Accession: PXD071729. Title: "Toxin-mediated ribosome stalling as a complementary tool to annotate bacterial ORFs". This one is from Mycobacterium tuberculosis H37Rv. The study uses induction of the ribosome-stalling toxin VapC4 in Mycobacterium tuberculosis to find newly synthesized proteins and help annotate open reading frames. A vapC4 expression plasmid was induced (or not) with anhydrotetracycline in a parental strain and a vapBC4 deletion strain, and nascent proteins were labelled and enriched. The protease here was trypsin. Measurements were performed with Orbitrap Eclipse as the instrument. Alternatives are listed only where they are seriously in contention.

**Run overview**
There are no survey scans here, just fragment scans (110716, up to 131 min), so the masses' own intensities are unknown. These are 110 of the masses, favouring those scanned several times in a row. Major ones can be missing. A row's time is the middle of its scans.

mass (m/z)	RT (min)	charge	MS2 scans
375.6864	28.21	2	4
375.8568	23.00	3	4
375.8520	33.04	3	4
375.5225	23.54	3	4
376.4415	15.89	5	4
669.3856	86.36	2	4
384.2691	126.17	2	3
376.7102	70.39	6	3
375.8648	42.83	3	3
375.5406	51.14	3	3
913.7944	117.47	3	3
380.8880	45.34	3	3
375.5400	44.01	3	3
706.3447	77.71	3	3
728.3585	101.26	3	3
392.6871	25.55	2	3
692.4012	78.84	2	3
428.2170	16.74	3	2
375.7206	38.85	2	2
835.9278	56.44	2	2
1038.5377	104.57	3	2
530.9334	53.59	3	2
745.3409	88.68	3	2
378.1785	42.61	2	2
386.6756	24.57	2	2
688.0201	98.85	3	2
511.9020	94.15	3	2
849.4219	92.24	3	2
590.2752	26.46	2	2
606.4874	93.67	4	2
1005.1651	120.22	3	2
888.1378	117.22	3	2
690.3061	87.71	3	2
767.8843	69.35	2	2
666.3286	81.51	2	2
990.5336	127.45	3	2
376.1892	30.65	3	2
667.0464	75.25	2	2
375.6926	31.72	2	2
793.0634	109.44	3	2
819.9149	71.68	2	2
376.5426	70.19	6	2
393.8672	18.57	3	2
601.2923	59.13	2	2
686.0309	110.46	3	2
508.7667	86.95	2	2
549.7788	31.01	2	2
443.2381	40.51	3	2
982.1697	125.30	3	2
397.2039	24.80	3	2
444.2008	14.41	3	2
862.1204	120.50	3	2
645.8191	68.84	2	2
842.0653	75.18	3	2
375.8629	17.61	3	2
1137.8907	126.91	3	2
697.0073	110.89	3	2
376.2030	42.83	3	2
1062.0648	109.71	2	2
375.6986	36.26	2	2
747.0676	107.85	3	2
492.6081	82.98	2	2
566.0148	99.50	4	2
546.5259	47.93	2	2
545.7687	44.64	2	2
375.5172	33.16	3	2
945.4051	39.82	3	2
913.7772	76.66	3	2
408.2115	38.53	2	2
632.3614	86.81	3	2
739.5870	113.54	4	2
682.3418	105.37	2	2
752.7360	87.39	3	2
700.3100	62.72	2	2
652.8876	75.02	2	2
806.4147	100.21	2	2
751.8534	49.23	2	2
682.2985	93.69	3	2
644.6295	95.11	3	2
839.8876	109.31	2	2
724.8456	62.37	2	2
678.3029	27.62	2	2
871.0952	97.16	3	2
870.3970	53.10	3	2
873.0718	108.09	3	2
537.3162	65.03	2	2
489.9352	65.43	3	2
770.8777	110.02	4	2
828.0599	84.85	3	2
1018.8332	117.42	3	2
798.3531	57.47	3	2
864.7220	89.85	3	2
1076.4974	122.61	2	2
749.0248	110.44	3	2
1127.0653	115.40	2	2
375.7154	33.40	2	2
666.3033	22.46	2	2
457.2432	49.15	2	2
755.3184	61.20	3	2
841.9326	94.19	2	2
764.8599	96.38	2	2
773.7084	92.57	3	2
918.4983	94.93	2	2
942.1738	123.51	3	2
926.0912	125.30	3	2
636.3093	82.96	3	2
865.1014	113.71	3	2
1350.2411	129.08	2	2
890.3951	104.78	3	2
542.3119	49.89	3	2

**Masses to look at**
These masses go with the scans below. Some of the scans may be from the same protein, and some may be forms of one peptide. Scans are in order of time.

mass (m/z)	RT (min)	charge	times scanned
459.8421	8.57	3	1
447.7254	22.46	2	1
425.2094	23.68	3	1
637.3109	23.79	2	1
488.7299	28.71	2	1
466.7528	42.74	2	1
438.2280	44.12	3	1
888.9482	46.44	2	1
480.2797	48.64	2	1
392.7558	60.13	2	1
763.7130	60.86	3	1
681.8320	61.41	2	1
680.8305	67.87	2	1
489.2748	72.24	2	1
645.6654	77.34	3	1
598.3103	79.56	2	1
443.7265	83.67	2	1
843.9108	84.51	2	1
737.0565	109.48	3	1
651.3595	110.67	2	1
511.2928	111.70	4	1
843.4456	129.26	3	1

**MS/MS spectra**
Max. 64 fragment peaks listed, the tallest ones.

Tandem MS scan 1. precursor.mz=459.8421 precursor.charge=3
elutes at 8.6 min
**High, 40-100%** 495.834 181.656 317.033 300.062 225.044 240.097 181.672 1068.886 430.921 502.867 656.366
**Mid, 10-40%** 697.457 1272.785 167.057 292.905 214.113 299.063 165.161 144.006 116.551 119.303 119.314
Annotated peaks: no assignments
Proposed peptide: not identified

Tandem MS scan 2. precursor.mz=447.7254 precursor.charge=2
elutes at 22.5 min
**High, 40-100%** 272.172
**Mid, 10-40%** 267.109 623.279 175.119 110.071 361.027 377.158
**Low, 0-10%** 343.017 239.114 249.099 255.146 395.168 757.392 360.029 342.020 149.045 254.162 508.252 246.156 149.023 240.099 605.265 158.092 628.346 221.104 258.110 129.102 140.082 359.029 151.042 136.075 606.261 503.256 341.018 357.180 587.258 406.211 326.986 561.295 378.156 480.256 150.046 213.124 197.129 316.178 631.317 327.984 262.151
Annotated peaks:
272.172  y2
267.109  b2
623.279  b5
175.119  y1
110.071  imm. H
377.158  b3-H2O
239.114  a2
249.099  b2-H2O
255.146  y2-NH3
395.168  b3
757.392  y6
254.162  y2-H2O
508.252  b4
240.099  int EQ-H2O
605.265  b5-H2O
158.092  y1-NH3
628.346  y5
258.110  int EQ
357.180  int QID
480.256  a4
Proposed peptide: HEQIDPR
How sure: high, 99%

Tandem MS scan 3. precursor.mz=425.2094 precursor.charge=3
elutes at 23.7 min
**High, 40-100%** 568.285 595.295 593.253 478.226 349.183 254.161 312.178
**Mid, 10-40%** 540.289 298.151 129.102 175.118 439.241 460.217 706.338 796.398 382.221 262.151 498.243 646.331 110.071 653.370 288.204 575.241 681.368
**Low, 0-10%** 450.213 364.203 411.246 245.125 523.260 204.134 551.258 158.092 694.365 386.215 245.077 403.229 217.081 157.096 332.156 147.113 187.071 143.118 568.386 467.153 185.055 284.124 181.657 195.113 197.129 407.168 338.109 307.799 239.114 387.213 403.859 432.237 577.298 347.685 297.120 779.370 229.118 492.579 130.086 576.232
Annotated peaks:
568.285  b5
593.253  y5
478.226  y4
349.183  y3
254.161  b2
540.289  a5
175.118  y1
439.241  b4
460.217  y4-H2O
706.338  y6
796.398  b7
382.221  b3
262.151  y2
653.370  a6
575.241  y5-H2O
681.368  b6
411.246  a4
245.125  y2-NH3
551.258  b5-NH3
158.092  y1-NH3
245.077  int DE
217.081  int ES
332.156  y3-NH3
187.071  int GE
779.370  b7-NH3
229.118  int LD
576.232  y5-NH3
Proposed peptide: RPQGELDESSR
How sure: high, 99%

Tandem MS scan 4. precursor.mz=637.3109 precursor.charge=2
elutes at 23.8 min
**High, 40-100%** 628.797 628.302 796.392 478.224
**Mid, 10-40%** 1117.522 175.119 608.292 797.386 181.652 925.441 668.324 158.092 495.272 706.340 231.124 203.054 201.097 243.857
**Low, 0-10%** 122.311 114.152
The same neutral mass as scan 3, in a different charge state and at about the same time. The peaks in common include scan 3's b7, y1, y4 and y6.
Annotated peaks:
628.797  precursor-NH3 2+
628.302  precursor-H2O 2+
796.392  b7
478.224  y4
1117.522  y10
175.119  y1
925.441  b8
158.092  y1-NH3
706.340  y6
Proposed peptide: RPQGELDESSR
How sure: high, 99%

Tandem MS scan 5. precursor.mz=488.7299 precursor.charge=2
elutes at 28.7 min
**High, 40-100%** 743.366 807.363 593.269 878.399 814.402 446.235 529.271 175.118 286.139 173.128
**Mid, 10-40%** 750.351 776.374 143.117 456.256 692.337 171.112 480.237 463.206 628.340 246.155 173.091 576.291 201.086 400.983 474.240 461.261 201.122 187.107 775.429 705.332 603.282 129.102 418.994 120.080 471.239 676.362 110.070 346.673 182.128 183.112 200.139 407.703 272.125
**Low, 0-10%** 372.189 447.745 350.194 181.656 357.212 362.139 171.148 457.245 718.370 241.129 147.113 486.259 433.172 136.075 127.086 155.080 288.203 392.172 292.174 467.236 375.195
Annotated peaks:
175.118  y1
776.374  y7
463.206  y4
173.091  a2
576.291  y5
201.086  b2
705.332  y6
272.125  b3
392.172  y3
Proposed peptide: AEAEIAC(cam)GR
How sure: fairly high, 90%

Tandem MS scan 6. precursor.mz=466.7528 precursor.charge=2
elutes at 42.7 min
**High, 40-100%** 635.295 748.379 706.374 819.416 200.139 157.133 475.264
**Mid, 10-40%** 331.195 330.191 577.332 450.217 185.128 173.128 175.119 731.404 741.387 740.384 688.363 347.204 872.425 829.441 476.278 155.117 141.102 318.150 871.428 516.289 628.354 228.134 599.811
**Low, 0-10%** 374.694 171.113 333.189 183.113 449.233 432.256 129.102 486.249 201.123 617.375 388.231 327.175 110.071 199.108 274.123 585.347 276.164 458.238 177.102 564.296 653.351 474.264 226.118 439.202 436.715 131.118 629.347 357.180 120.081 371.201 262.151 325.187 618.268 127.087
Annotated peaks:
635.295  y5
748.379  y6
819.416  y7
157.133  a2
475.264  y4
185.128  b2
175.119  y1
740.384  b7-H2O
347.204  y3
318.150  y5 2+
374.694  y6 2+
274.123  int LC(cam)
276.164  y2
458.238  b4
618.268  y5-NH3
Proposed peptide: LALC(cam)QATR
How sure: high, 99%
Likely also present: TPAGVVMSHQNVR (3+), giving b2 199.108, y3 388.231, y4 516.289, y5 653.351, y7 871.428

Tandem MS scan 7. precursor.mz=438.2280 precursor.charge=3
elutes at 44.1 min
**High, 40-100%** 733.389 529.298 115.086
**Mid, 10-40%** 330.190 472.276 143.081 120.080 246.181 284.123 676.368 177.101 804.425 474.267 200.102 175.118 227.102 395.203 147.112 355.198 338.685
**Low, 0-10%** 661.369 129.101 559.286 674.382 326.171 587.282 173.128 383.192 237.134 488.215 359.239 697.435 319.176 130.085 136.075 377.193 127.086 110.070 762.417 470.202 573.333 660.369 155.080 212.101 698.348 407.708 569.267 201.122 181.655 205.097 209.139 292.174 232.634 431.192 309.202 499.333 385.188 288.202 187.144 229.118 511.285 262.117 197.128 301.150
Annotated peaks:
474.267  y4
175.118  y1
395.203  b4
674.382  y6
237.134  b2
359.239  y3
377.193  b4-H2O
110.070  imm. H
573.333  y5
209.139  a2
Proposed peptide: HVASPM(ox)TVDIAR
How sure: fairly high, 90%

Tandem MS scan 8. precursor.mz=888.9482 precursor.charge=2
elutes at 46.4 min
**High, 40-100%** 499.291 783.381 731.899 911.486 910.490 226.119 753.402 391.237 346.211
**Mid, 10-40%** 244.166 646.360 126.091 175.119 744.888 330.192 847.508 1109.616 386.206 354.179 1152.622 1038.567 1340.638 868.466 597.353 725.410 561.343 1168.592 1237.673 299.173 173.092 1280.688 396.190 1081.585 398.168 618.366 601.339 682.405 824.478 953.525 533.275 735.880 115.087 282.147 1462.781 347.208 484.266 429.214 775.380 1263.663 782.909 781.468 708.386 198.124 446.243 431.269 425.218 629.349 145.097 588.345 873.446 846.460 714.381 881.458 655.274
Annotated peaks:
910.490  y8
175.119  y1
597.353  y5
347.208  y3
484.266  y4
Proposed peptide: VLPQGDEQPTDLHTAR
How sure: fairly high, 90%

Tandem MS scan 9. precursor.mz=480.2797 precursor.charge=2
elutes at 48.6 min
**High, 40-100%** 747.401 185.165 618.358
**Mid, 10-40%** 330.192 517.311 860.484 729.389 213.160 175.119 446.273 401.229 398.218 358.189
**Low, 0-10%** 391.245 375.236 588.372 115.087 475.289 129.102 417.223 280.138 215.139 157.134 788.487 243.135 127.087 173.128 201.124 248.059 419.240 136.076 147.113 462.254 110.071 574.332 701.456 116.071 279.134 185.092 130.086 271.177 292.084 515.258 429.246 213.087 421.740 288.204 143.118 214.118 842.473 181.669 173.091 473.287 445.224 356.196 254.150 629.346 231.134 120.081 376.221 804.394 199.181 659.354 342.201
Annotated peaks:
747.401  y7
185.165  a2
618.358  y6
517.311  y5
860.484  y8
729.389  y7-H2O
213.160  b2
175.119  y1
446.273  y4
375.236  y3
215.139  int LE-CO
243.135  int LE
173.128  int SL-CO
201.124  int SL
271.177  y2-NH3
429.246  y4-NH3
421.740  y8-H2O 2+
288.204  y2
842.473  y8-H2O
173.091  int TA
342.201  b3
Proposed peptide: VLETAASLR
How sure: high, 99%

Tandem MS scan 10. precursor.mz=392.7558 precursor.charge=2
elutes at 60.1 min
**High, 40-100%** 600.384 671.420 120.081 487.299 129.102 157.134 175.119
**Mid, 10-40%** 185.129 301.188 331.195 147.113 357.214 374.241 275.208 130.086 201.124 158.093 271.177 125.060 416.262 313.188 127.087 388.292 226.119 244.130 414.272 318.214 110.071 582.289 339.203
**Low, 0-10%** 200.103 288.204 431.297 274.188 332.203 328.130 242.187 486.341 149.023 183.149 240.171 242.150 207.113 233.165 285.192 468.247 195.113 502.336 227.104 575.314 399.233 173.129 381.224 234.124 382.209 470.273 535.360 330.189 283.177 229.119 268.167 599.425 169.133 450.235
Annotated peaks:
600.384  y5
671.420  y6
487.299  y4
157.134  a2
175.119  y1
185.129  b2
158.093  y1-NH3
271.177  y2-NH3
416.262  y3
313.188  int LAQ
200.103  int AQ
288.204  y2
242.150  int QI
399.233  y3-NH3
470.273  y4-NH3
Proposed peptide: IALAQIR
How sure: fairly high, 95%

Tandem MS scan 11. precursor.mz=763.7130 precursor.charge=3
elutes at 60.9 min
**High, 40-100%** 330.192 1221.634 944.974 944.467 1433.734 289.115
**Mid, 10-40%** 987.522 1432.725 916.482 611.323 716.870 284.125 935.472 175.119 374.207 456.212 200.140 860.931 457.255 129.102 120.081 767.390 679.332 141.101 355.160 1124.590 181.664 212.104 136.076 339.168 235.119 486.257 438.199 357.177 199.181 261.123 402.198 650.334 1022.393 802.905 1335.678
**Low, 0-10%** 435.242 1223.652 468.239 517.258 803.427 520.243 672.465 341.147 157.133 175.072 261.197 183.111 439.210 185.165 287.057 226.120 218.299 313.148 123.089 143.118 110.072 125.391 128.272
Annotated peaks:
1221.634  y12
944.974  y19 2+ isotope
944.467  y19 2+
1433.734  y14 isotope
289.115  b3
987.522  y10
1432.725  y14
916.482  y9
611.323  y12 2+
716.870  y14 2+
284.125  int PAD
935.472  y19-H2O 2+
175.119  y1
374.207  a4
456.212  int PADAT
767.390  y15 2+
355.160  int PADA
1124.590  y11
339.168  int EQV-H2O
357.177  int EQV
261.123  a3
402.198  b4
802.905  y16 2+
1335.678  y13
175.072  b2
313.148  int TPN
110.072  imm. H
Proposed peptide: SSNIPADATPNPHATAEQVAAAR
How sure: high, 99%

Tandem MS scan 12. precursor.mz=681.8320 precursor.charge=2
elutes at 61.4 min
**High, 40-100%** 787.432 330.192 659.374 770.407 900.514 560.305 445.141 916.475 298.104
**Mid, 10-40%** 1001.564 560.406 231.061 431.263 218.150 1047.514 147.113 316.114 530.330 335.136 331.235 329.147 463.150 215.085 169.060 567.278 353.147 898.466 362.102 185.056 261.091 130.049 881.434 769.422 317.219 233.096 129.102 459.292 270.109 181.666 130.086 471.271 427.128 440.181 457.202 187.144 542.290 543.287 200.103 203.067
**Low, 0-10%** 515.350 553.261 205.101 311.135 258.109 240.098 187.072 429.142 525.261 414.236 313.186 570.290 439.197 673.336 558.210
Annotated peaks:
787.432  y7
330.192  y6 2+
659.374  y6
770.407  y7-NH3
900.514  y8
445.141  b4-H2O
1001.564  y9
231.061  b2
218.150  y2
147.113  y1
530.330  y5
331.235  y3
329.147  int QEA
463.150  b4
215.085  int MT-H2O
362.102  b3
769.422  y7-H2O
233.096  int MT
129.102  y1-H2O
459.292  y4
130.086  y1-NH3
457.202  int QEAQ
200.103  int AQ
203.067  a2
205.101  int MT-CO
311.135  int QEA-H2O
258.109  int QE
240.098  int QE-H2O
313.186  int AQI
Proposed peptide: DDMTLQEAQIAK
How sure: high, 99%

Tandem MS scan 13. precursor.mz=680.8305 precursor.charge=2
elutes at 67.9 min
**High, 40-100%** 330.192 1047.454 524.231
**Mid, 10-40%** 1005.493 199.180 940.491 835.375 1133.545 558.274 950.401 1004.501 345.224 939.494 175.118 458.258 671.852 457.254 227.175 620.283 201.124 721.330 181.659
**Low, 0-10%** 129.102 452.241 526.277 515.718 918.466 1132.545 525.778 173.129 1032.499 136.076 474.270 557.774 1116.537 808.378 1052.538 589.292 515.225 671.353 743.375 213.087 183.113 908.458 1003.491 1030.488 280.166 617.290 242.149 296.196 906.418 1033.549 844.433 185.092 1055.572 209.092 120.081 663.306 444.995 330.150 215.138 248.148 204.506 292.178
Annotated peaks:
1047.454  y9
524.231  y9 2+
835.375  y7
950.401  y8
345.224  y3
175.118  y1
620.283  y5
201.124  b2
721.330  y6
515.718  y9-NH3 2+
173.129  a2
515.225  y9-H2O 2+
183.113  b2-H2O
296.196  b3-H2O
Proposed peptide: LSIPDNTC(cam)DLGR
How sure: high, 99%

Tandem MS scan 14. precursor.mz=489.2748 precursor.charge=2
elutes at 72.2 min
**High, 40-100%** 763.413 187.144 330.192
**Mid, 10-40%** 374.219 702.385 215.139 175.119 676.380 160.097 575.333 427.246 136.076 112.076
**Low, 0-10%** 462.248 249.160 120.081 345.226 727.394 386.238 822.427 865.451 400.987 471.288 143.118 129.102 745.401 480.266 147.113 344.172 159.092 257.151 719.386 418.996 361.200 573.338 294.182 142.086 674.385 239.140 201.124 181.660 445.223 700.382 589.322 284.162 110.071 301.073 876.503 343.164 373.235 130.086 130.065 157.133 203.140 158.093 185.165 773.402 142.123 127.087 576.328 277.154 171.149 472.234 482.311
Annotated peaks:
763.413  y6
187.144  a2
215.139  b2
175.119  y1
676.380  y5
575.333  y4
462.248  y3
745.401  y6-H2O
344.172  y2-NH3
159.092  imm. W
361.200  y2
201.124  int LS
445.223  y3-NH3
284.162  b3-H2O
876.503  y7
158.093  y1-NH3
Proposed peptide: TLSTLTWR
How sure: high, 99%

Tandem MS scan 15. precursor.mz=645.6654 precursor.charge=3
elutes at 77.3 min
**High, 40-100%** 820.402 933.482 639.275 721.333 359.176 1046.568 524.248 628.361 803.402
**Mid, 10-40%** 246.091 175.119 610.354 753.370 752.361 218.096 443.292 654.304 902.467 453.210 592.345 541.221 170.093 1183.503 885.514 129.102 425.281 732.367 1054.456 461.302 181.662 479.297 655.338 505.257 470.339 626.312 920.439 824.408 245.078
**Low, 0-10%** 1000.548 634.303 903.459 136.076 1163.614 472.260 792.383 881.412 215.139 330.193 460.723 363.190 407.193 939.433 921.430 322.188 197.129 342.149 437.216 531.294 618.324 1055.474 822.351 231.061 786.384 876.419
Annotated peaks:
803.402  y7
175.119  y1
902.467  y8
732.367  y6
920.439  b8
824.408  b15 2+
792.383  b7
460.723  b8 2+
531.294  y4
618.324  y5
786.384  y7-NH3
Proposed peptide: NQANHVQQLVANSENLR
How sure: fairly high, 90%
Likely also present: NMLLVSEC(cam)VAR (2+), giving b2 246.091, b3 359.176, b4 472.260, y4 505.257, y5 634.303, y6 721.333, y7 820.402, y8 933.482, y9 1046.568

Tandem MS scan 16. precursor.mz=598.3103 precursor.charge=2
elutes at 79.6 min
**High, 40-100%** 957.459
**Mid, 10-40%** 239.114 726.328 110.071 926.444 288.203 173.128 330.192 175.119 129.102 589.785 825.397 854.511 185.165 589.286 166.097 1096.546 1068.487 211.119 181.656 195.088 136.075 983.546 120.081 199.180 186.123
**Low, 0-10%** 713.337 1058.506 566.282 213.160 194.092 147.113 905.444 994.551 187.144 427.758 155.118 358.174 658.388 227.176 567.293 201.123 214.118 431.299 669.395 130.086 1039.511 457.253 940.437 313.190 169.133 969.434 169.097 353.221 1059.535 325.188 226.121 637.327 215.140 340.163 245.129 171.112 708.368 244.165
Annotated peaks:
726.328  y5
926.444  y7
288.203  y2
175.119  y1
129.102  a2
825.397  y6
1096.546  y9
136.075  imm. Y
566.282  y4
1039.511  y8
353.221  b4-H2O
Proposed peptide: VGLTVC(cam)YDIR
How sure: high, 99%

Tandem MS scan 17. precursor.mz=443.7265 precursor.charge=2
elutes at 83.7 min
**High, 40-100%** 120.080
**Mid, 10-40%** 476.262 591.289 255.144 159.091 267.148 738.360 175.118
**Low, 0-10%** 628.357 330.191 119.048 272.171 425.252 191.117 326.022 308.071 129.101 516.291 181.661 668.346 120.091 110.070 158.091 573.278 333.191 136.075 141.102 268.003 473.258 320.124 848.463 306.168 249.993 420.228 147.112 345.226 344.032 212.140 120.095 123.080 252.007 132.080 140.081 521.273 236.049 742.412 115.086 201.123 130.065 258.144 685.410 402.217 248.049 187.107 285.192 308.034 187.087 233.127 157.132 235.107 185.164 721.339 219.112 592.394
Annotated peaks:
120.080  imm. F
159.091  imm. W
191.117  a2
129.101  y1-H2O
668.346  y5
333.191  y2
420.228  y3
147.112  y1
521.273  y4
402.217  y3-H2O
219.112  b2
Proposed peptide: FAFTSWK
How sure: high, 98%

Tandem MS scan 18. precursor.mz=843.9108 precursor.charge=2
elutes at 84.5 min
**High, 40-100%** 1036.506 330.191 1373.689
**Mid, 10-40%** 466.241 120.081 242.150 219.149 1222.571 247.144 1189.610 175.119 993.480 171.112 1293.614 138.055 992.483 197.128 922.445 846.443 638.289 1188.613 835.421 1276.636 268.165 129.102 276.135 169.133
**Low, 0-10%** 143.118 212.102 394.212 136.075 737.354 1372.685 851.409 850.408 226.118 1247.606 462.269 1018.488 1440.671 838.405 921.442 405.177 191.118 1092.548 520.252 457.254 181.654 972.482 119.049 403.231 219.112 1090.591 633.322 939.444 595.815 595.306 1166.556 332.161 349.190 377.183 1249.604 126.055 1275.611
Annotated peaks:
1036.506  y10
466.241  y4
120.081  imm. F
219.149  a2
1222.571  y12
247.144  b2
175.119  y1
1293.614  y13
638.289  y6
276.135  int FAG
394.212  b3
136.075  imm. Y
737.354  y7
1018.488  y10-H2O
1440.671  y14
838.405  y8
921.442  y9-H2O
405.177  int FAGE
191.118  int FA-CO
219.112  int FA
939.444  y9
Proposed peptide: FVFAGEPTTVGDGYAR
How sure: high, 99%
Likely also present: VAAAPSPVAAAFNDEVR (2+), giving b2 171.112, b3 242.150, y3 403.231, y7 850.408, y9 992.483, y13 1372.685

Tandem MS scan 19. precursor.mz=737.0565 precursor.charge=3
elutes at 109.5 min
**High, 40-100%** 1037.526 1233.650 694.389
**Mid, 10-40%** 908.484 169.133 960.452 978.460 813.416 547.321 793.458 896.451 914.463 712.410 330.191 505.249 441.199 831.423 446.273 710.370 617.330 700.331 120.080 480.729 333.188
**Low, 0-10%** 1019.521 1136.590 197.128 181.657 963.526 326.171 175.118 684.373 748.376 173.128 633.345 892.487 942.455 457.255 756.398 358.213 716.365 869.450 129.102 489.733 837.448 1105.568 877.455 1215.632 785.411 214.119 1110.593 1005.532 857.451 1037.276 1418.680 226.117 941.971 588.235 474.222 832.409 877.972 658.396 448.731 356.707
Annotated peaks:
831.423  b16-NH3 2+
120.080  imm. F
175.118  y1
756.398  y6
1105.568  y9
877.455  y15 2+
785.411  y13 2+
214.119  b3
857.451  y7
941.971  y16 2+
Proposed peptide: AAALEALVDLHTFTPQDLQR
How sure: fairly high, 90%

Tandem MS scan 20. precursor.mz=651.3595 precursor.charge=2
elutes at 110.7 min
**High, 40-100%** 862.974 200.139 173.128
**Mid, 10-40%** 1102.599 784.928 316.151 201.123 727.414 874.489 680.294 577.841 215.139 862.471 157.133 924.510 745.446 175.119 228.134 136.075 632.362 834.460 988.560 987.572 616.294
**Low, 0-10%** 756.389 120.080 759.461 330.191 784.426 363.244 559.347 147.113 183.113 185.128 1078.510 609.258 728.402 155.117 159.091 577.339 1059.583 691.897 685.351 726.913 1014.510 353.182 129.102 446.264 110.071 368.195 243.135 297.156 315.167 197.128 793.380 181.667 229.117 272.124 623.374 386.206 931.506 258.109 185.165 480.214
Annotated peaks:
215.139  a2
745.446  y7
632.362  y6
147.113  y1
159.091  imm. W
1059.583  y10
353.182  b4-H2O
129.102  y1-H2O
243.135  b2
Proposed peptide: ELAGWLAEALTK
How sure: fairly high, 90%
Likely also present: SLDLDSIIAEVK (2+), giving b2 201.123, b3 316.151, y4 446.264, y5 559.347, y7 759.461, y8 874.489, y9 987.572, y10 1102.599

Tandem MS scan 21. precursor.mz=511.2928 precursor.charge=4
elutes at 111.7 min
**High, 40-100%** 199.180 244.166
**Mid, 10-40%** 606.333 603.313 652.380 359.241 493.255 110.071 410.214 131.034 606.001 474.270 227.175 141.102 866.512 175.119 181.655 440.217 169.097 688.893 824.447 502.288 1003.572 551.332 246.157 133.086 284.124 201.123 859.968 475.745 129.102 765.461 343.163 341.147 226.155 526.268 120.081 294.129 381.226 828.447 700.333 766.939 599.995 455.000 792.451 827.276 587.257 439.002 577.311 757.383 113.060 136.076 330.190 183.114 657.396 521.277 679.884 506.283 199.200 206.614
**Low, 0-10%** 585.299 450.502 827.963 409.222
Annotated peaks:
199.180  a2
244.166  y2
606.333  y17 3+ isotope
652.380  y6
110.071  imm. H
606.001  y17 3+
227.175  b2
866.512  y8
440.217  int PADGV
688.893  y12 2+
824.447  y15 2+
502.288  y9 2+
1003.572  y9
551.332  y5
284.124  int PAD
859.968  y16 2+
129.102  y1-H2O
765.461  y7
343.163  int ADGV
341.147  int PADG
226.155  y2-H2O
381.226  y3
766.939  y14 2+
792.451  y15-CH4SO 2+
679.884  y12-H2O 2+
409.222  int TGLH
Proposed peptide: LLPADGVM(ox)LLHTITGLHPK
How sure: high, 99%

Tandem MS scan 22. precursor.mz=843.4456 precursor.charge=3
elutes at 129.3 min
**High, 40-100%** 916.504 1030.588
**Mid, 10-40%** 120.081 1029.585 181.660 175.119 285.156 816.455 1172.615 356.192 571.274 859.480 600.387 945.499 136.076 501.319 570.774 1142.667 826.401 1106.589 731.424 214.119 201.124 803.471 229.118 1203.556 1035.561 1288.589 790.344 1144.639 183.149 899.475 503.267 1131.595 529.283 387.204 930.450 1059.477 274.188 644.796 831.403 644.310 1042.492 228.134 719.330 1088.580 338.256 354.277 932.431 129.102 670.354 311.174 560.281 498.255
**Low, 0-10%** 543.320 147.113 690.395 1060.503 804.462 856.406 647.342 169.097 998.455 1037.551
Annotated peaks:
916.504  y8
1030.588  y9 isotope
120.081  imm. F
1029.585  y9
175.119  y1
285.156  b4
356.192  b5
859.480  y7
600.387  y5
501.319  y4
1142.667  y10
731.424  y6
214.119  b3
201.124  int TV
229.118  int VE
790.344  b9
899.475  y8-NH3
503.267  b6
1059.477  b12
274.188  y2
228.134  int NL
560.281  b7
498.255  int PATVE
169.097  int PA
Proposed peptide: AAAAAFGDDPATVEVLIGQMVNLVR
How sure: high, 99%

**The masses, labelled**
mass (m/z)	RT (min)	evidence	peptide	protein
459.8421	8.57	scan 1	unknown	-
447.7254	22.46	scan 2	HEQIDPR	Rv2926c
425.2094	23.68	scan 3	RPQGELDESSR	Conserved protein (I6YAZ1)
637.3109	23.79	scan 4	RPQGELDESSR	Conserved protein (I6YAZ1)
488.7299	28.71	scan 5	AEAEIAC(cam)GR	embR
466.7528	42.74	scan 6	LALC(cam)QATR	argS
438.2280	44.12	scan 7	HVASPM(ox)TVDIAR	Rv2926c
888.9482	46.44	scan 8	VLPQGDEQPTDLHTAR	argS
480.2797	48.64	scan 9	VLETAASLR	argS
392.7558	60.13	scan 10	IALAQIR	Rv0480c
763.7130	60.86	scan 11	SSNIPADATPNPHATAEQVAAAR	Conserved protein (I6YAZ1)
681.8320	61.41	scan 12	DDMTLQEAQIAK	cmaA1 (or a close relative)
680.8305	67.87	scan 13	LSIPDNTC(cam)DLGR	embR
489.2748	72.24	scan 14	TLSTLTWR	Conserved protein (I6YAZ1)
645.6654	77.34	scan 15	NQANHVQQLVANSENLR	cmaA1
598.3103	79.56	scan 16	VGLTVC(cam)YDIR	Rv0480c
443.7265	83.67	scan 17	FAFTSWK	Conserved protein (I6YAZ1)
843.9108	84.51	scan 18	FVFAGEPTTVGDGYAR	Conserved protein (I6YAZ1)
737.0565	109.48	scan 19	AAALEALVDLHTFTPQDLQR	Conserved protein (I6YAZ1)
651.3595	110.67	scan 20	ELAGWLAEALTK	argS
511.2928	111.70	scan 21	LLPADGVM(ox)LLHTITGLHPK	cmaA1
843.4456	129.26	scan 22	AAAAAFGDDPATVEVLIGQMVNLVR	argS

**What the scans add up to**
- Scans 2 and 7: 2 peptides of Uncharacterized protein Rv2926c (Rv2926c, P9WL17). These scans cover residues 24-35 and 182-188 of its 207 residues.
- Scans 3, 4, 11, 14, 17, 18 and 19: 6 peptides of Conserved protein (Rv3038c, I6YAZ1). These scans cover residues 4-26, 177-200, 216-246 and 291-297 of its 327 residues.
- Scans 5 and 13: 2 peptides of Transcriptional regulatory protein EmbR (embR, P9WGJ9). These scans cover residues 103-114 and 178-186 of its 388 residues.
- Scans 6, 8, 9, 20 and 22: 5 peptides of Arginine--tRNA ligase (argS, P9WFW5). These scans cover residues 63-74, 344-368, 476-484 and 509-532 of its 550 residues.
- Scans 10 and 16: 2 peptides of Hydrolase Rv0480c (Rv0480c, P9WJ01). These scans cover residues 3-9 and 141-150 of its 280 residues.
- Scans 12, 15 and 21: 3 peptides of Cyclopropane mycolic acid synthase 1 (cmaA1, P9WPB7). These scans cover residues 41-52, 98-114 and 157-175 of its 287 residues. 1 of the peptides could also come from a close relative.